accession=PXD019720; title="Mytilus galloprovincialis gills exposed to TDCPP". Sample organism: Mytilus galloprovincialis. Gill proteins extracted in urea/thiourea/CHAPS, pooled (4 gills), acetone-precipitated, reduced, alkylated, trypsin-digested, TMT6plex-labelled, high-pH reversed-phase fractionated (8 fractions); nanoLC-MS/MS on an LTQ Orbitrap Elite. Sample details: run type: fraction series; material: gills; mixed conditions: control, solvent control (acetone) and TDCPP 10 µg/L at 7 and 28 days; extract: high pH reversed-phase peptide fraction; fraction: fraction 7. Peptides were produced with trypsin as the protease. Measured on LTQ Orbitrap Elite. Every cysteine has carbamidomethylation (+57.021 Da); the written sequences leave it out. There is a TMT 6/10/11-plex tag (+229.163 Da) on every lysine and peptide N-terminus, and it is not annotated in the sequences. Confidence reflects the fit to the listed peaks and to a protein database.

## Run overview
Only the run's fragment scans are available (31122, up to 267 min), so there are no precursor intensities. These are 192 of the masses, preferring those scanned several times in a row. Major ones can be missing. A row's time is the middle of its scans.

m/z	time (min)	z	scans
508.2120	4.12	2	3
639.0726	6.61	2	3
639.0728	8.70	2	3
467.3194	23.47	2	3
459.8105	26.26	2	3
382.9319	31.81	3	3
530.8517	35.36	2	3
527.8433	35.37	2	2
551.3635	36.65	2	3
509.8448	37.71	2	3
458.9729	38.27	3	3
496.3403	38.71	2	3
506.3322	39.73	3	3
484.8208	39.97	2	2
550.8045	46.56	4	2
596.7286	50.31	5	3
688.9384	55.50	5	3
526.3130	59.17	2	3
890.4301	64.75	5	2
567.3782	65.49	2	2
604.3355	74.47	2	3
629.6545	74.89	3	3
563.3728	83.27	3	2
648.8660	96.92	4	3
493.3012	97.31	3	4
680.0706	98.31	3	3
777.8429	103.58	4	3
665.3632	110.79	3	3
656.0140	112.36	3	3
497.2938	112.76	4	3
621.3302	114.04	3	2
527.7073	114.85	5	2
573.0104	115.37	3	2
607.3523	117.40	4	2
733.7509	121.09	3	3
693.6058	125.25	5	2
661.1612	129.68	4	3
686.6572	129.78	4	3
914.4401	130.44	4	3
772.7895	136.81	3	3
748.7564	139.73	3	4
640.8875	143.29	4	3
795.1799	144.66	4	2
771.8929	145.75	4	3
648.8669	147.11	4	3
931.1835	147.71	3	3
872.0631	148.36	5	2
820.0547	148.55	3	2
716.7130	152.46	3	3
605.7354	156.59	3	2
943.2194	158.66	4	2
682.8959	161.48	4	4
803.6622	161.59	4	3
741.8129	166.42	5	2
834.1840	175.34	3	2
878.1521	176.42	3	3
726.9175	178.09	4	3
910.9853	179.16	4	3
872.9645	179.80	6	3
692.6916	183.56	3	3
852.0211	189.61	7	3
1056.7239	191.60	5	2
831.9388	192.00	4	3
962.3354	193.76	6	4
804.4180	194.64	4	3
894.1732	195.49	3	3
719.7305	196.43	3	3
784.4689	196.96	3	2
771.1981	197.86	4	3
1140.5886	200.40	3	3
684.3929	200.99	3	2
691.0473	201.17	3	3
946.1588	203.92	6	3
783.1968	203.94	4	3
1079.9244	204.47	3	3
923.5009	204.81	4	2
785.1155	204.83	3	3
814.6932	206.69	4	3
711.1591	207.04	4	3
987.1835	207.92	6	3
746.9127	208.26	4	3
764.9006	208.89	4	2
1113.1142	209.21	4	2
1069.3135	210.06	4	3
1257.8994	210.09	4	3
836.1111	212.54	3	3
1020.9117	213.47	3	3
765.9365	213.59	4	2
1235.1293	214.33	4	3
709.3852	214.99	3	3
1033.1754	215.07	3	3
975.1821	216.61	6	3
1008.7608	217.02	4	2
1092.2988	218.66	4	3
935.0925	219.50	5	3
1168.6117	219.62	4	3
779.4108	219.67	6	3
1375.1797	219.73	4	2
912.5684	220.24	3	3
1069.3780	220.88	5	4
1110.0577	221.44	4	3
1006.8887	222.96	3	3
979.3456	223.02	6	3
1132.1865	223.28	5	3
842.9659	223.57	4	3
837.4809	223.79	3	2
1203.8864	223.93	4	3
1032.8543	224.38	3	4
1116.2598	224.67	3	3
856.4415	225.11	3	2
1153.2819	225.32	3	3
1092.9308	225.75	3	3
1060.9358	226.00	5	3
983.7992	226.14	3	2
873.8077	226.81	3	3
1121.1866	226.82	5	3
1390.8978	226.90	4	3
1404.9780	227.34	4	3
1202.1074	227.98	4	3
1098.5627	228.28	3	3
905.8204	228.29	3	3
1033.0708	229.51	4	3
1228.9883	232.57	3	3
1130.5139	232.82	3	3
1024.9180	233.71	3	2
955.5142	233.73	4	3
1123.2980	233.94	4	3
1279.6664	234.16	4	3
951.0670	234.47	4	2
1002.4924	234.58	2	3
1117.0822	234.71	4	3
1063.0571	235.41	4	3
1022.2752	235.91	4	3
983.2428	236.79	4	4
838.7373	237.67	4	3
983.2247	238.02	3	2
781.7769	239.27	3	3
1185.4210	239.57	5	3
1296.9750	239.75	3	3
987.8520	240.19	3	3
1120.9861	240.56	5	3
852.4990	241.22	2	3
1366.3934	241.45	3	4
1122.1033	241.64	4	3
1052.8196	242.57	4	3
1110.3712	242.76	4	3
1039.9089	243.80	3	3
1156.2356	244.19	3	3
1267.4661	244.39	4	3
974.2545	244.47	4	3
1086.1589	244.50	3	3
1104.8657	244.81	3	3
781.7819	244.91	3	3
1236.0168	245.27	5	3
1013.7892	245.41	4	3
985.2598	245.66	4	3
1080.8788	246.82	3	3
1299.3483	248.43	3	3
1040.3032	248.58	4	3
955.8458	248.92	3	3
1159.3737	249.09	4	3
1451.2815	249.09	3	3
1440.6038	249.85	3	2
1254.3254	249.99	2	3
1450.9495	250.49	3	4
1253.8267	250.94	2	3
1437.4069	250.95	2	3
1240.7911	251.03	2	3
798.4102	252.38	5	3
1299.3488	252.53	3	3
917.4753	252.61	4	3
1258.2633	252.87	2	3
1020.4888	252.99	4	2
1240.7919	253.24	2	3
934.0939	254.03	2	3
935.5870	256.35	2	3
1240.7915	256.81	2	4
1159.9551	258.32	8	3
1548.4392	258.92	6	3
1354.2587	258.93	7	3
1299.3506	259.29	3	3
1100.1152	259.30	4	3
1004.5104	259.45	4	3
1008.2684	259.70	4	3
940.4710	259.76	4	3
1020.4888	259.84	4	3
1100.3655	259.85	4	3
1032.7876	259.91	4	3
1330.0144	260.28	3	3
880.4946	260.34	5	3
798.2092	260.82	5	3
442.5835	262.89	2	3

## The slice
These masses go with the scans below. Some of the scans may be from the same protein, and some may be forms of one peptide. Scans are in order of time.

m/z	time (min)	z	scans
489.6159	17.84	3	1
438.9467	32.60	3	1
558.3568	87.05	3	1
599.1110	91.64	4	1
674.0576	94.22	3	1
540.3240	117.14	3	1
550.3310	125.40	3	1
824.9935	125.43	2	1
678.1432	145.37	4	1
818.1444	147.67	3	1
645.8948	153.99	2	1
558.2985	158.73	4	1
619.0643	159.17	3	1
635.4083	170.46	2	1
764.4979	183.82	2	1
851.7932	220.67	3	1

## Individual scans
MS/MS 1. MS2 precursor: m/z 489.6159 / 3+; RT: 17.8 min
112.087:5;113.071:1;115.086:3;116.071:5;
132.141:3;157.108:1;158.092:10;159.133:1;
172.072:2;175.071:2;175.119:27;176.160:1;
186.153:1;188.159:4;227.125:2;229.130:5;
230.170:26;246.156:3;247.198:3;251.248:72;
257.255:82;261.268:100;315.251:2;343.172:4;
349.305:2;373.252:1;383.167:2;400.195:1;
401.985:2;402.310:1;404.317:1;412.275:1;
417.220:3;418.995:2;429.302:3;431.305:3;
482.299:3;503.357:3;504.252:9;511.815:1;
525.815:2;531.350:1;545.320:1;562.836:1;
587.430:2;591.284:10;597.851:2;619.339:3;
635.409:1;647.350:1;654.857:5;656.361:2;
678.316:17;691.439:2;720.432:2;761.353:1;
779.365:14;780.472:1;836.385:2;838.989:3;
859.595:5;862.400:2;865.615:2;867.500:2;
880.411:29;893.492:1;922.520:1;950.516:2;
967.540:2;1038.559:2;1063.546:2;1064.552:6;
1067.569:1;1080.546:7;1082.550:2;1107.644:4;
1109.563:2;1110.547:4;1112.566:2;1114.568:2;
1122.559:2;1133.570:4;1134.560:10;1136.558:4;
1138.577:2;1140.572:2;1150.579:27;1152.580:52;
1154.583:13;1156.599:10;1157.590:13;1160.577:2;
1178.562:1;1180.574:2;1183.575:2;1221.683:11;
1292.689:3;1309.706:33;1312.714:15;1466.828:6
ID: KTTSSSGNAR (confident)
Fragment matches:
| m/z | ion |
|---|---|
| 112.087 | Imm-R-NH3 |
| 157.108 | y1-H2O |
| 158.092 | y1-NH3 |
| 175.119 | y1 |
| 229.130 | y2-NH3 |
| 230.170 | tag ion |
| 246.156 | y2 |
| 343.172 | y3-NH3 |
| 400.195 | y4-NH3 |
| 417.220 | y4 |
| 482.299 | b5++ |
| 504.252 | y5 |
| 525.815 | b6++ |
| 545.320 | b7-H2O++ |
| 587.430 | b1 |
| 591.284 | y6 |
| 678.316 | y7 |
| 761.353 | y8-H2O |
| 779.365 | y8 |
| 862.400 | y9-H2O |
| 880.411 | y9 |
| 1107.644 | b7 |
| 1221.683 | b8 |
| 1466.828 | precursor |

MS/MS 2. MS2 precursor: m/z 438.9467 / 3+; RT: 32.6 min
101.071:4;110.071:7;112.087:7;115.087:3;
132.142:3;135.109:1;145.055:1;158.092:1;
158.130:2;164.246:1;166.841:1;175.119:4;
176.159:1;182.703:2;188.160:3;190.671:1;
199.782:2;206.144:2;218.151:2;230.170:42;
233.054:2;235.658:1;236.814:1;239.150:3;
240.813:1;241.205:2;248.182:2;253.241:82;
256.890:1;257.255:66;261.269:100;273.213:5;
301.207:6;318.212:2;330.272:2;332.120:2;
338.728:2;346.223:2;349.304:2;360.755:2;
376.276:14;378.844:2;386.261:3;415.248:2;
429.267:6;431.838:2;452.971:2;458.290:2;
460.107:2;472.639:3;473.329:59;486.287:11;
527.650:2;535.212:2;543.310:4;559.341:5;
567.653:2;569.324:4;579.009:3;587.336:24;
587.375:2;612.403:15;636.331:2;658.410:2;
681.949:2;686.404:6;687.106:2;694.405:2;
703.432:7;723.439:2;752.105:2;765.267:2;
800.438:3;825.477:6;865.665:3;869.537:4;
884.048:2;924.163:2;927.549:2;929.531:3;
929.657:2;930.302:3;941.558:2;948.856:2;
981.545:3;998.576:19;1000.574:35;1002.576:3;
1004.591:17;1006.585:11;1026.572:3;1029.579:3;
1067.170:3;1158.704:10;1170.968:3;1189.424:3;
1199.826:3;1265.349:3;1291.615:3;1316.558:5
ID: AQGTVRPK (confident)
Fragment matches:
| m/z | ion |
|---|---|
| 101.071 | Imm-Q |
| 112.087 | Imm-R-NH3 |
| 230.170 | tag ion |
| 273.213 | a1 |
| 301.207 | b1 |
| 376.276 | y1 |
| 429.267 | b2 |
| 458.290 | a3 |
| 473.329 | y2 |
| 486.287 | b3 |
| 559.341 | a4 |
| 569.324 | b4-H2O |
| 587.336 | b4 |
| 612.403 | y3-NH3 |
| 658.410 | a5 |
| 686.404 | b5 |
| 825.477 | b6-NH3 |
| 869.537 | y6-NH3 |

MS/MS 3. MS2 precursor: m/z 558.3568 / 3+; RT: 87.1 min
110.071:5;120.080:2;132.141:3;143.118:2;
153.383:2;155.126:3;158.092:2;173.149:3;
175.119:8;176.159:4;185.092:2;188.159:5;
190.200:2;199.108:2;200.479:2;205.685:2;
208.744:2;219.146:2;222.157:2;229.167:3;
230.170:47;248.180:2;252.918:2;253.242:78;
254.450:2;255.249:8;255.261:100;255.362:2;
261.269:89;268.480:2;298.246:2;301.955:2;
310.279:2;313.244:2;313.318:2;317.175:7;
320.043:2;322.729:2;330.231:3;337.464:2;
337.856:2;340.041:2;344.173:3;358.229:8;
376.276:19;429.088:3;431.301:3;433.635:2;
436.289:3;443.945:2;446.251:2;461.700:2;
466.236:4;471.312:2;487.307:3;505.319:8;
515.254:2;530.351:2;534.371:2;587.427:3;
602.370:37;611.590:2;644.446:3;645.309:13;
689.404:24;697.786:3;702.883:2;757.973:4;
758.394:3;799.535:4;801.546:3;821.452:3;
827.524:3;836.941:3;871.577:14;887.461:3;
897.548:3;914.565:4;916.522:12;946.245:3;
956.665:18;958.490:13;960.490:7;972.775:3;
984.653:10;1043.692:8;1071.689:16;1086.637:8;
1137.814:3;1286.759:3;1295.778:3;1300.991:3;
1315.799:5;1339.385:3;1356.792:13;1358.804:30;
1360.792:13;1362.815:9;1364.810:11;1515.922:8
ID: KGLGGLSPEK (confident)
Fragment matches:
| m/z | ion |
|---|---|
| 230.170 | tag ion |
| 322.729 | b2++ |
| 376.276 | y1 |
| 436.289 | b5++ |
| 487.307 | y2-H2O |
| 505.319 | y2 |
| 587.427 | b1 |
| 602.370 | y3 |
| 644.446 | b2 |
| 689.404 | y4 |
| 871.577 | b5 |
| 916.522 | y7 |
| 956.665 | a6 |
| 984.653 | b6 |
| 1043.692 | a7 |
| 1071.689 | b7 |
| 1086.637 | y9 |

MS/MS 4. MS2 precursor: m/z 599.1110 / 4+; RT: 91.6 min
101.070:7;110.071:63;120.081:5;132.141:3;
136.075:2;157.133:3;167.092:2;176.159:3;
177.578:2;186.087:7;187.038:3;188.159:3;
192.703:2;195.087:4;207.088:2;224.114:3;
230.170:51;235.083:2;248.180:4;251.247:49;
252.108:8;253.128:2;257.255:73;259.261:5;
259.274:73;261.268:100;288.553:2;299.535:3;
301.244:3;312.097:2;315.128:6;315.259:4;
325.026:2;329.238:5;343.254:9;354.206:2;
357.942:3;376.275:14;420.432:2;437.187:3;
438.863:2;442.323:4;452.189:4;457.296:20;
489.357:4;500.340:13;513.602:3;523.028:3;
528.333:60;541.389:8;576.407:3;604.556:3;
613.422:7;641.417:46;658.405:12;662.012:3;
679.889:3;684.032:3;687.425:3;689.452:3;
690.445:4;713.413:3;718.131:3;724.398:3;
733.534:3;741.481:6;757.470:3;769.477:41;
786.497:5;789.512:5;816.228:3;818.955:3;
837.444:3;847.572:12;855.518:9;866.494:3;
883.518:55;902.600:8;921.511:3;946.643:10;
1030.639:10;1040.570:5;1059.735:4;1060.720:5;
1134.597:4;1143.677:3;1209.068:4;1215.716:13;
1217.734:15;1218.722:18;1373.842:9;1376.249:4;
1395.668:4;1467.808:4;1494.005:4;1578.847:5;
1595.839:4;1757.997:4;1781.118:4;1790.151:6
ID: LNAIQNHGQEIVNKK (confident)
Fragment matches:
| m/z | ion |
|---|---|
| 101.070 | Imm-Q |
| 110.071 | Imm-H |
| 230.170 | tag ion |
| 315.128 | internal-GQE |
| 315.259 | a1 |
| 343.254 | b1 |
| 376.275 | y1 |
| 437.187 | internal-QNHG |
| 452.189 | internal-HGQE |
| 457.296 | b2 |
| 500.340 | a3 |
| 528.333 | b3 |
| 613.422 | a4 |
| 641.417 | b4 |
| 687.425 | y8++ |
| 724.398 | b11++ |
| 733.534 | y2 |
| 741.481 | a5 |
| 769.477 | b5 |
| 847.572 | y3 |
| 855.518 | a6 |
| 866.494 | b6-NH3 |
| 883.518 | b6 |
| 946.643 | y4 |
| 1059.735 | y5 |
| 1373.842 | y8 |

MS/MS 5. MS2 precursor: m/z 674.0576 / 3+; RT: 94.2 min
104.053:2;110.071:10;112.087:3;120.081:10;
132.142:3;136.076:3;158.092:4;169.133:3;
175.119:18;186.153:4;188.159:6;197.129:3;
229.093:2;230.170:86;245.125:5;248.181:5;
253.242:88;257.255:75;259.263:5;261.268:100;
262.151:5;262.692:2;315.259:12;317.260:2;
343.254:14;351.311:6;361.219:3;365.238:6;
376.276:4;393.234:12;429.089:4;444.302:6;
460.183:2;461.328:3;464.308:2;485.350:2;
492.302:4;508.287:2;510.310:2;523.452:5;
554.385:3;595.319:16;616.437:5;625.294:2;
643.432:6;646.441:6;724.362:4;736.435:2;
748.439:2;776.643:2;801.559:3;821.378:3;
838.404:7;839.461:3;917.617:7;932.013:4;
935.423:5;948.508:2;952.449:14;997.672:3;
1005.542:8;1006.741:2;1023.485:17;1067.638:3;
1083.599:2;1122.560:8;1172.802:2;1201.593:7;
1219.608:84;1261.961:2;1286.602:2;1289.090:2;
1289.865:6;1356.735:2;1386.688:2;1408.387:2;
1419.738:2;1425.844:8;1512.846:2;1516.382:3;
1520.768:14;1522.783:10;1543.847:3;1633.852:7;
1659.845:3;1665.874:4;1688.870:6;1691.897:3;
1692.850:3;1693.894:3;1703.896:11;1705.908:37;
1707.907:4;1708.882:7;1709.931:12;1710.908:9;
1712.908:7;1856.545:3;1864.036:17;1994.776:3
ID: ITKPVANNESFVSR (confident)
Fragment matches:
| m/z | ion |
|---|---|
| 112.087 | Imm-R-NH3 |
| 120.081 | Imm-F |
| 158.092 | y1-NH3 |
| 175.119 | y1 |
| 230.170 | tag ion |
| 245.125 | y2-NH3 |
| 262.151 | y2 |
| 315.259 | a1 |
| 343.254 | b1 |
| 361.219 | y3 |
| 444.302 | b2 |
| 508.287 | y4 |
| 554.385 | internal-KPV |
| 595.319 | y5 |
| 625.294 | internal-PVANNE |
| 724.362 | y6 |
| 801.559 | b3 |
| 821.378 | y7-NH3 |
| 838.404 | y7 |
| 839.461 | y13++ |
| 935.423 | y8-NH3 |
| 952.449 | y8 |
| 997.672 | b5 |
| 1023.485 | y9 |
| 1122.560 | y10 |
| 1201.593 | y11-H2O |
| 1219.608 | y11 |
| 1425.844 | b9 |

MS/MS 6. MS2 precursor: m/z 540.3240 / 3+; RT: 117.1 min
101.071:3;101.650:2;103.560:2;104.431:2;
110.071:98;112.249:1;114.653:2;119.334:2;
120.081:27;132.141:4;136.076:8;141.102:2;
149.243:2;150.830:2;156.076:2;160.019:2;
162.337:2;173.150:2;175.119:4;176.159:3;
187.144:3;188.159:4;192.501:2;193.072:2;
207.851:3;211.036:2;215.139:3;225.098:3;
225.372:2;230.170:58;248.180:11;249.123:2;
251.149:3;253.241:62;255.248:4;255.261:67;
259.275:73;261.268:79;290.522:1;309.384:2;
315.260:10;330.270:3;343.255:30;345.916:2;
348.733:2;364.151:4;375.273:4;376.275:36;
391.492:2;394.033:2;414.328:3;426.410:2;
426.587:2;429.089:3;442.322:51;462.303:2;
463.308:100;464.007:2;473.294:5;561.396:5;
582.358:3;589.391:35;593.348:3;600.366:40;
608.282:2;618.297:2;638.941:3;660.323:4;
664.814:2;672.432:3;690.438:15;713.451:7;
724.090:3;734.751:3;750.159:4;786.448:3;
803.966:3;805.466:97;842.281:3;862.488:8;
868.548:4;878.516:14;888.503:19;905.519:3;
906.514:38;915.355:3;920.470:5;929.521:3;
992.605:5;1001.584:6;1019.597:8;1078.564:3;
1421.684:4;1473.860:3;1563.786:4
ID: LVFTDTLHSK (confident)
Fragment matches:
| m/z | ion |
|---|---|
| 110.071 | Imm-H |
| 120.081 | Imm-F |
| 187.144 | internal-TL-CO |
| 215.139 | internal-TL |
| 225.098 | internal-HS |
| 230.170 | tag ion |
| 249.123 | internal-FT |
| 251.149 | internal-LH |
| 315.260 | a1 |
| 343.255 | b1 |
| 364.151 | internal-FTD |
| 376.275 | y1 |
| 414.328 | a2 |
| 442.322 | b2 |
| 463.308 | y2 |
| 561.396 | a3 |
| 582.358 | y3-H2O |
| 589.391 | b3 |
| 600.366 | y3 |
| 672.432 | b4-H2O |
| 690.438 | b4 |
| 713.451 | y4 |
| 805.466 | b5 |
| 878.516 | a6 |
| 888.503 | b6-H2O |
| 906.514 | b6 |
| 929.521 | y6 |
| 1001.584 | b7-H2O |
| 1019.597 | b7 |

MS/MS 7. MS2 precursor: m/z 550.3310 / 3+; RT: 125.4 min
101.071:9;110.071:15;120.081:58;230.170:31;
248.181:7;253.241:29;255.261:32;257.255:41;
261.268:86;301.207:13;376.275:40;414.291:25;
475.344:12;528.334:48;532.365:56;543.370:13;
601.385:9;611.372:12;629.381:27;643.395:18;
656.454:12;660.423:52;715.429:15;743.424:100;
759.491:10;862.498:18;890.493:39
ID: ALNTNFVQGVK (confident)
Fragment matches:
| m/z | ion |
|---|---|
| 101.071 | Imm-Q |
| 120.081 | Imm-F |
| 230.170 | tag ion |
| 301.207 | b1 |
| 376.275 | y1 |
| 414.291 | b2 |
| 475.344 | y2 |
| 528.334 | b3 |
| 532.365 | y3 |
| 601.385 | a4 |
| 611.372 | b4-H2O |
| 629.381 | b4 |
| 643.395 | y4-NH3 |
| 660.423 | y4 |
| 715.429 | a5 |
| 743.424 | b5 |
| 759.491 | y5 |
| 862.498 | a6 |
| 890.493 | b6 |

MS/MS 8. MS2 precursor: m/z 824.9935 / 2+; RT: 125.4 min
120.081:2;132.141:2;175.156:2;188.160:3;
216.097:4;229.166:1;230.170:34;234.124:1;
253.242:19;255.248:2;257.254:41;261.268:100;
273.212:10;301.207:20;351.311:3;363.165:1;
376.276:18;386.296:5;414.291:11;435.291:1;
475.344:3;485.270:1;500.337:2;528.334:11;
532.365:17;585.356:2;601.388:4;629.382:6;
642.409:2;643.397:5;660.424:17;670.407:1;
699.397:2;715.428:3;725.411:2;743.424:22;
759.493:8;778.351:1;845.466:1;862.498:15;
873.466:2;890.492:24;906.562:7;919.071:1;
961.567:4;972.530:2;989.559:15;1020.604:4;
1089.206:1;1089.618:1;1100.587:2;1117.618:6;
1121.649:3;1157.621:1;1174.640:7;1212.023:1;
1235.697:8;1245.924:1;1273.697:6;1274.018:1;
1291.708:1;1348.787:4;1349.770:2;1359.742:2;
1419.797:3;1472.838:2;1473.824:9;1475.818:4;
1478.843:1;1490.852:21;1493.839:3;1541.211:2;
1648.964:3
The same neutral mass as scan 7, in a different charge state and at about the same time. Recurring here: that scan's b4, b5, b6, y1, y2, y3, y4 and y5.
ID: ALNTNFVQGVK (confident)
Fragment matches:
| m/z | ion |
|---|---|
| 120.081 | Imm-F |
| 216.097 | internal-NT |
| 230.170 | tag ion |
| 273.212 | a1 |
| 301.207 | b1 |
| 363.165 | internal-TNF |
| 376.276 | y1 |
| 386.296 | a2 |
| 414.291 | b2 |
| 475.344 | y2 |
| 500.337 | a3 |
| 528.334 | b3 |
| 532.365 | y3 |
| 601.388 | a4 |
| 629.382 | b4 |
| 642.409 | y4-H2O |
| 643.397 | y4-NH3 |
| 660.424 | y4 |
| 715.428 | a5 |
| 725.411 | b5-H2O |
| 743.424 | b5 |
| 759.493 | y5 |
| 862.498 | a6 |
| 873.466 | b6-NH3 |
| 890.492 | b6 |
| 906.562 | y6 |
| 961.567 | a7 |
| 972.530 | b7-NH3 |
| 989.559 | b7 |
| 1020.604 | y7 |
| 1089.618 | a8 |
| 1100.587 | b8-NH3 |
| 1117.618 | b8 |
| 1121.649 | y8 |
| 1157.621 | b9-NH3 |
| 1174.640 | b9 |
| 1235.697 | y9 |
| 1348.787 | y10 |

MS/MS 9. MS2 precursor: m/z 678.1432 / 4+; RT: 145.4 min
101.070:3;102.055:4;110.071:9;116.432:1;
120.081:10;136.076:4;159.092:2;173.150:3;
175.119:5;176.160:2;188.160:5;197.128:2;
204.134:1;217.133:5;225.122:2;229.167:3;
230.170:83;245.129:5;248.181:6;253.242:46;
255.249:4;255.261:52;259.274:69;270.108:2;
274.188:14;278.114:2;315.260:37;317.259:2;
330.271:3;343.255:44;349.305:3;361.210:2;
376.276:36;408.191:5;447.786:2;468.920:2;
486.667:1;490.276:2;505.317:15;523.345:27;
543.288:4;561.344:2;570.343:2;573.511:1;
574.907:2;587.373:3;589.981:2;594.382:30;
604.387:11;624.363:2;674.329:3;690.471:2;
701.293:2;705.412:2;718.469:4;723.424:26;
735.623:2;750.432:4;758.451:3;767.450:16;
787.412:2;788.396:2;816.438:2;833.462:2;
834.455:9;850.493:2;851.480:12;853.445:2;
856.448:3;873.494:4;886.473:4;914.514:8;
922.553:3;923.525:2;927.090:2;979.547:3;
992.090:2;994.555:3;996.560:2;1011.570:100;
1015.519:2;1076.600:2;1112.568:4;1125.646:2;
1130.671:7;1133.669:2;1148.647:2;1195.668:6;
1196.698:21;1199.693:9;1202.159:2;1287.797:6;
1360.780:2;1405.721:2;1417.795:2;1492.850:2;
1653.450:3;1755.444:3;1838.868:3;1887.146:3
ID: MKPKDPMTELQEAFK (confident)
Fragment matches:
| m/z | ion |
|---|---|
| 101.070 | Imm-Q |
| 102.055 | Imm-E |
| 120.081 | Imm-F |
| 230.170 | tag ion |
| 361.210 | b1 |
| 376.276 | y1 |
| 523.345 | y2 |
| 570.343 | internal-PKD |
| 594.382 | y3 |
| 690.471 | a2 |
| 705.412 | y4-H2O |
| 718.469 | b2 |
| 723.424 | y4 |
| 758.451 | b7++ |
| 834.455 | y5-NH3 |
| 851.480 | y5 |
| 873.494 | b9++ |
| 1287.797 | b5 |
| 1405.721 | y10-NH3 |

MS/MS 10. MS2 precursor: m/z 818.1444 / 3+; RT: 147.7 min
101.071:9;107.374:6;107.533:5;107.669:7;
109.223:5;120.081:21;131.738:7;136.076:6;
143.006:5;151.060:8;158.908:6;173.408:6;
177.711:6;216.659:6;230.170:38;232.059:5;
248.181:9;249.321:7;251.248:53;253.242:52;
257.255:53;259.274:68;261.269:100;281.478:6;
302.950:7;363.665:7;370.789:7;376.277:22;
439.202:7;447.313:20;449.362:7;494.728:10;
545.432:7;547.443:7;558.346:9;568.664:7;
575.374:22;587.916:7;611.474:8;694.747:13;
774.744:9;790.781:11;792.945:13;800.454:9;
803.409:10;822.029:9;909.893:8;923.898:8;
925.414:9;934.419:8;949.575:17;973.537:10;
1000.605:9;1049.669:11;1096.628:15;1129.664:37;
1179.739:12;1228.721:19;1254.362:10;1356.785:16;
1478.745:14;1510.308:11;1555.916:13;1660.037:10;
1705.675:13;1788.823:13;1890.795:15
ID: EKGNIEVQFFNIQAK (confident)
Fragment matches:
| m/z | ion |
|---|---|
| 101.071 | Imm-Q |
| 120.081 | Imm-F |
| 230.170 | tag ion |
| 376.277 | y1 |
| 447.313 | y2 |
| 558.346 | y3-NH3 |
| 575.374 | y3 |
| 949.575 | y6 |
| 1000.605 | b5 |
| 1096.628 | y7 |
| 1129.664 | b6 |
| 1228.721 | b7 |
| 1356.785 | b8 |

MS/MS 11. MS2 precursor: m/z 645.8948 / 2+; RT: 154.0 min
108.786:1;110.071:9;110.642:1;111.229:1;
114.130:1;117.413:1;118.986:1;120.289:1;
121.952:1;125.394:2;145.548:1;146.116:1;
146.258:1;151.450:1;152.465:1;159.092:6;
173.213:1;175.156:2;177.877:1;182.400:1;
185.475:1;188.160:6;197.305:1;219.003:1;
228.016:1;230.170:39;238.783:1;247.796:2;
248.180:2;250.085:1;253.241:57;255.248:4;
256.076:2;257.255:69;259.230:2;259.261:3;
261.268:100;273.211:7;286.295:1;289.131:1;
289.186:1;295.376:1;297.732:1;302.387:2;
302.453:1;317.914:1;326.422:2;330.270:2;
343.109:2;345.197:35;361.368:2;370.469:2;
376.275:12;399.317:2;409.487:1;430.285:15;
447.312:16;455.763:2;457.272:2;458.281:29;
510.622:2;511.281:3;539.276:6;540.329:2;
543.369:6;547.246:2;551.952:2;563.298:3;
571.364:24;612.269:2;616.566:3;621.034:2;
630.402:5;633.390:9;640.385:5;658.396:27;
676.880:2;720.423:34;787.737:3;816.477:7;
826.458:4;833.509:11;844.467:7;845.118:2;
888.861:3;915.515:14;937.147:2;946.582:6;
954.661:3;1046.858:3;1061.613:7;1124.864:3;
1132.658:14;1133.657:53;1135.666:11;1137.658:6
ID: DLLSWAK (confident)
Fragment matches:
| m/z | ion |
|---|---|
| 159.092 | Imm-W |
| 230.170 | tag ion |
| 345.197 | b1 |
| 376.275 | y1 |
| 430.285 | a2 |
| 447.312 | y2 |
| 458.281 | b2 |
| 543.369 | a3 |
| 571.364 | b3 |
| 630.402 | a4 |
| 633.390 | y3 |
| 640.385 | b4-H2O |
| 658.396 | b4 |
| 720.423 | y4 |
| 816.477 | y5-NH3 |
| 826.458 | b5-H2O |
| 833.509 | y5 |
| 844.467 | b5 |
| 915.515 | b6 |
| 946.582 | y6 |

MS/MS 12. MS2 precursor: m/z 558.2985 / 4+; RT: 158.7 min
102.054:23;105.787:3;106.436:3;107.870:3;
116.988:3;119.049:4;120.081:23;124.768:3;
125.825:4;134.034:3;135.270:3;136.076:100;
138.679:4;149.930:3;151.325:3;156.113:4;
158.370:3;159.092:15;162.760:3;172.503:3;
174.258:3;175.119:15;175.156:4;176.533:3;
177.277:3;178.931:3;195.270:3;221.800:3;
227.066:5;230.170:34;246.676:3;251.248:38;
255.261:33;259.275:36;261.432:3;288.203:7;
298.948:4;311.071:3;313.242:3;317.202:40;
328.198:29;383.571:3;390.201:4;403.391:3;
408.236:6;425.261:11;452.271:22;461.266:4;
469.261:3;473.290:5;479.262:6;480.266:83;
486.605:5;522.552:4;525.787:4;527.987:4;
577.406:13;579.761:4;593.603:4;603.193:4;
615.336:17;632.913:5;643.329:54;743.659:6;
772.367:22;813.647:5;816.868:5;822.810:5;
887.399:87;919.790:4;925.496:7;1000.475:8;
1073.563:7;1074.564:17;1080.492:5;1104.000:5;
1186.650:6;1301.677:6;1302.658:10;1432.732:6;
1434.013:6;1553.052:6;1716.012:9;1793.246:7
ID: SYYEDLFDKWHIR (confident)
Fragment matches:
| m/z | ion |
|---|---|
| 102.054 | Imm-E |
| 120.081 | Imm-F |
| 136.076 | Imm-Y |
| 159.092 | Imm-W |
| 175.119 | y1 |
| 230.170 | tag ion |
| 288.203 | y2 |
| 317.202 | b1 |
| 408.236 | y3-NH3 |
| 425.261 | y3 |
| 452.271 | a2 |
| 473.290 | internal-DK |
| 480.266 | b2 |
| 615.336 | a3 |
| 643.329 | b3 |
| 772.367 | b4 |
| 887.399 | b5 |
| 1000.475 | b6 |

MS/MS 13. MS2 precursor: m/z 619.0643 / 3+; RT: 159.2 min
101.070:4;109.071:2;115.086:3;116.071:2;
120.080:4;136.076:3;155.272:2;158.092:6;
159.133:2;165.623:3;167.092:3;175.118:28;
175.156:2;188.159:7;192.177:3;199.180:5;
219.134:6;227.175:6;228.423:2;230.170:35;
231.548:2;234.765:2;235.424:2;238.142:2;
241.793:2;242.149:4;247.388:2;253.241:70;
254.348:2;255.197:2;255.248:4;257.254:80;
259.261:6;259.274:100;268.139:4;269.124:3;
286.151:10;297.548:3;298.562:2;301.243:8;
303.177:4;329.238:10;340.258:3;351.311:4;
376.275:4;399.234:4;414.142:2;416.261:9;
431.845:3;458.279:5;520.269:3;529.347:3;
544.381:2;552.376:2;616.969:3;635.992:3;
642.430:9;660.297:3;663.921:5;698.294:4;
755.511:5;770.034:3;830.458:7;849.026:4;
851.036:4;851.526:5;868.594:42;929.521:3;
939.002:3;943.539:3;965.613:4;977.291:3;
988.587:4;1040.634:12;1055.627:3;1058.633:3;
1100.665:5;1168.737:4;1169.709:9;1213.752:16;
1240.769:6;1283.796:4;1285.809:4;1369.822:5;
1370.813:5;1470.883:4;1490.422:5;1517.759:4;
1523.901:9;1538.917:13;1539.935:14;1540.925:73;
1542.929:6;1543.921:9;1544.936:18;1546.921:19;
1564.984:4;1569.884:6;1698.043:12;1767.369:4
ID: VEKGDLLLLIQR (confident)
Fragment matches:
| m/z | ion |
|---|---|
| 101.070 | Imm-Q |
| 158.092 | y1-NH3 |
| 175.118 | y1 |
| 230.170 | tag ion |
| 286.151 | y2-NH3 |
| 301.243 | a1 |
| 303.177 | y2 |
| 329.238 | b1 |
| 340.258 | internal-LLL |
| 399.234 | y3-NH3 |
| 416.261 | y3 |
| 458.279 | b2 |
| 529.347 | y4 |
| 642.430 | y5 |
| 663.921 | b8++ |
| 755.511 | y6 |
| 868.594 | y7 |
| 965.613 | y8-H2O |
| 1040.634 | y9 |
| 1100.665 | b6 |
| 1213.752 | b7 |

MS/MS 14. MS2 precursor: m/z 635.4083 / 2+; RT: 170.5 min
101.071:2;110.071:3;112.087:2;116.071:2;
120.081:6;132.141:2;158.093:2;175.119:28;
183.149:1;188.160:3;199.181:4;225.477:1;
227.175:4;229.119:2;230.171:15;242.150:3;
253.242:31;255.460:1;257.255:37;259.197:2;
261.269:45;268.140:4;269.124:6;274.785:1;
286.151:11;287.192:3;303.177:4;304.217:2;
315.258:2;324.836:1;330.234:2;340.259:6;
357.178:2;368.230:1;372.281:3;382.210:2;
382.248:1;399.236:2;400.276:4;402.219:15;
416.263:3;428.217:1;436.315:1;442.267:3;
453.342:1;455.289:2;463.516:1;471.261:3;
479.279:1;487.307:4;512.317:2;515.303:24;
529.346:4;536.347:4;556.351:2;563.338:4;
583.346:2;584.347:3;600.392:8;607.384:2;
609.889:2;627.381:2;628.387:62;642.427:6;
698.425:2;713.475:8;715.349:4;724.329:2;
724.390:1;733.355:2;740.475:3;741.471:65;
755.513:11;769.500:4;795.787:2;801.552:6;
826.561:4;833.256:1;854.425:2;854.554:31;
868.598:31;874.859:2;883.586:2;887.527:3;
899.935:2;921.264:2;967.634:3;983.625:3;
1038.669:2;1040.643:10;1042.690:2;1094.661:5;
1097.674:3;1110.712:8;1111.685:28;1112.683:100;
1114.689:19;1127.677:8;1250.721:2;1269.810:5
Against scan 13, this peptide measures about 585.37 Da lighter. The peaks in common include that scan's y1, y2, y3, y4, y5, y6 and y7. Shifted by that mass: scan 13's b6 to 515.303 (b3 here), b7 to 628.387 (b4 here).
ID: GDLLLLIQR (confident)
Fragment matches:
| m/z | ion |
|---|---|
| 101.071 | Imm-Q |
| 112.087 | Imm-R-NH3 |
| 158.093 | y1-NH3 |
| 175.119 | y1 |
| 230.171 | tag ion |
| 259.197 | a1 |
| 286.151 | y2-NH3 |
| 287.192 | b1 |
| 303.177 | y2 |
| 340.259 | internal-LLL |
| 399.236 | y3-NH3 |
| 402.219 | b2 |
| 416.263 | y3 |
| 453.342 | internal-LLLL |
| 455.289 | internal-DLLL |
| 487.307 | a3 |
| 512.317 | y4-NH3 |
| 515.303 | b3 |
| 529.346 | y4 |
| 600.392 | a4 |
| 628.387 | b4 |
| 642.427 | y5 |
| 713.475 | a5 |
| 741.471 | b5 |
| 755.513 | y6 |
| 826.561 | a6 |
| 854.554 | b6 |
| 868.598 | y7 |
| 967.634 | b7 |
| 983.625 | y8 |
| 1269.810 | precursor |

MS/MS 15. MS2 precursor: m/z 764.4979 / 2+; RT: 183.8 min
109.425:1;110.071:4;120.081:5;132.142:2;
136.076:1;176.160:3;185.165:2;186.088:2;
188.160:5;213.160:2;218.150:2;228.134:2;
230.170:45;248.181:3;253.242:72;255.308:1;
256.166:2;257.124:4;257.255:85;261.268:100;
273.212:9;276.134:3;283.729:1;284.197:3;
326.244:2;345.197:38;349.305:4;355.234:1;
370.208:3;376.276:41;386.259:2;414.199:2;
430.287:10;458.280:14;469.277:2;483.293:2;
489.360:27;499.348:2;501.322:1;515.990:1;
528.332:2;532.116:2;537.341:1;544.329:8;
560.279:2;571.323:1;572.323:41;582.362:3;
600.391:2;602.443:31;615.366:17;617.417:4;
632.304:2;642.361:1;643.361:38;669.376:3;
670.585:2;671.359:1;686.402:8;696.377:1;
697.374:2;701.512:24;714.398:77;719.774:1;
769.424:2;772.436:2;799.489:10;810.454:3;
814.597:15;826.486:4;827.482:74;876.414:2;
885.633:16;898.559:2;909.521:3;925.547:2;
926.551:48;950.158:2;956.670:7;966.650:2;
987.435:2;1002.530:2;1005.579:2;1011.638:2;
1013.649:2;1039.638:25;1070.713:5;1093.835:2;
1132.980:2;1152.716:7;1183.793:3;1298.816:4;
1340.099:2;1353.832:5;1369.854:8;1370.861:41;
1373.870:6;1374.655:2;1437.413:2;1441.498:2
ID: DLNAALVLLK (confident)
Fragment matches:
| m/z | ion |
|---|---|
| 185.165 | internal-LV-CO |
| 186.088 | internal-NA |
| 213.160 | internal-LV |
| 228.134 | internal-LN |
| 230.170 | tag ion |
| 256.166 | internal-AAL |
| 257.124 | internal-NAA |
| 284.197 | internal-ALV |
| 326.244 | internal-LVL |
| 345.197 | b1 |
| 355.234 | internal-AALV |
| 370.208 | internal-LNAA |
| 376.276 | y1 |
| 430.287 | a2 |
| 458.280 | b2 |
| 489.360 | y2 |
| 544.329 | a3 |
| 572.323 | b3 |
| 602.443 | y3 |
| 615.366 | a4 |
| 643.361 | b4 |
| 686.402 | a5 |
| 697.374 | b5-NH3 |
| 701.512 | y4 |
| 714.398 | b5 |
| 799.489 | a6 |
| 810.454 | b6-NH3 |
| 814.597 | y5 |
| 827.482 | b6 |
| 885.633 | y6 |
| 898.559 | a7 |
| 909.521 | b7-NH3 |
| 926.551 | b7 |
| 956.670 | y7 |
| 1011.638 | a8 |
| 1039.638 | b8 |
| 1070.713 | y8 |
| 1152.716 | b9 |
| 1183.793 | y9 |

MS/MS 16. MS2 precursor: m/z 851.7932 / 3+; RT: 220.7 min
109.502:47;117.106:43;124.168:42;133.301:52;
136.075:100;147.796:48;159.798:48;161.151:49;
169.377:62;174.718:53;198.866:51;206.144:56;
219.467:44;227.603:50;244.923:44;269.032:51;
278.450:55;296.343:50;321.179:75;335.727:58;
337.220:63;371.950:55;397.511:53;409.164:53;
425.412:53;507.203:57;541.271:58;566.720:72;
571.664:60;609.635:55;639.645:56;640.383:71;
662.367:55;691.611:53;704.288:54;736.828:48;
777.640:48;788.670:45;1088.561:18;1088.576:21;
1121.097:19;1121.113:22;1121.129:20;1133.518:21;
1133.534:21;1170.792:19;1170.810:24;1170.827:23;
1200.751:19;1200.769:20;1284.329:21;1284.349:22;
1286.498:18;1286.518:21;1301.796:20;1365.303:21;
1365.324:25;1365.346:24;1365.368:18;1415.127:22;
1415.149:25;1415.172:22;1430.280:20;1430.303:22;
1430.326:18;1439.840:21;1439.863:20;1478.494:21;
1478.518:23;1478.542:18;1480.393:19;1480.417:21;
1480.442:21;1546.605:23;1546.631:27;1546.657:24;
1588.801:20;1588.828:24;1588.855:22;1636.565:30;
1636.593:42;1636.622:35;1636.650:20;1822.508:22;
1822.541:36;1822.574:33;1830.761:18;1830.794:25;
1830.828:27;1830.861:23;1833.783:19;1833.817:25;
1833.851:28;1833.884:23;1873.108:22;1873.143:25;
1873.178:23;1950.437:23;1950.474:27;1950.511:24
ID: unknown

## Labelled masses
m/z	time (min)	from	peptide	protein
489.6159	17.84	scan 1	KTTSSSGNAR	Protein transport protein SEC61 subunit beta (A0A8B6HF43)
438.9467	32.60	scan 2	AQGTVRPK	Nitric oxide synthase 1 (A0A8B6G6T2)
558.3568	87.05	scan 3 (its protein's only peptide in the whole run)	KGLGGLSPEK	Troponin I (A0A8B6HST1) (rests on one peptide)
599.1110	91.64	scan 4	LNAIQNHGQEIVNKK	Spectrin beta (A0A8B6F9T9)
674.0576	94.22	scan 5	ITKPVANNESFVSR	Nitric oxide synthase 1 (A0A8B6G6T2)
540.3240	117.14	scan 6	LVFTDTLHSK	Nitric oxide synthase 1 (A0A8B6G6T2)
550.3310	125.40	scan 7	ALNTNFVQGVK	Thiaminase-2/PQQC domain-containing protein (A0A8B6FHG0)
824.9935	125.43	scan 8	ALNTNFVQGVK	Thiaminase-2/PQQC domain-containing protein (A0A8B6FHG0)
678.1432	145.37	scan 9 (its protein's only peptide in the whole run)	MKPKDPMTELQEAFK	Sulfhydryl light chain (A0A8B6C1S6) (rests on one peptide)
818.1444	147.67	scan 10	EKGNIEVQFFNIQAK	Spectrin beta (A0A8B6F9T9)
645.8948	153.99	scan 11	DLLSWAK	Spectrin beta (A0A8B6F9T9)
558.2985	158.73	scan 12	SYYEDLFDKWHIR	Thiaminase-2/PQQC domain-containing protein (A0A8B6FHG0)
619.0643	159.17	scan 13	VEKGDLLLLIQR	Spectrin beta (A0A8B6F9T9)
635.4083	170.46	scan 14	GDLLLLIQR	Spectrin beta (A0A8B6F9T9)
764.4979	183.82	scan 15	DLNAALVLLK	Spectrin beta (A0A8B6F9T9)
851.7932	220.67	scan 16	not assigned	-

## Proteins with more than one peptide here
- Scans 2, 5 and 6: 3 peptides of Nitric oxide synthase 1 (MGAL_10B001280, A0A8B6G6T2). These scans cover residues 126-139, 328-337 and 362-369 of its 1498 residues.
- Scans 4, 10, 11, 13, 14 and 15: 6 peptides of Spectrin beta (MGAL_10B018928, A0A8B6F9T9). These scans cover residues 375-389, 682-691, 828-839, 2021-2027 and 2172-2186 of its 2377 residues.
- Scans 7, 8 and 12: 2 peptides of Thiaminase-2/PQQC domain-containing protein (MGAL_10B076384, A0A8B6FHG0). These scans cover residues 47-57 and 109-121 of its 176 residues.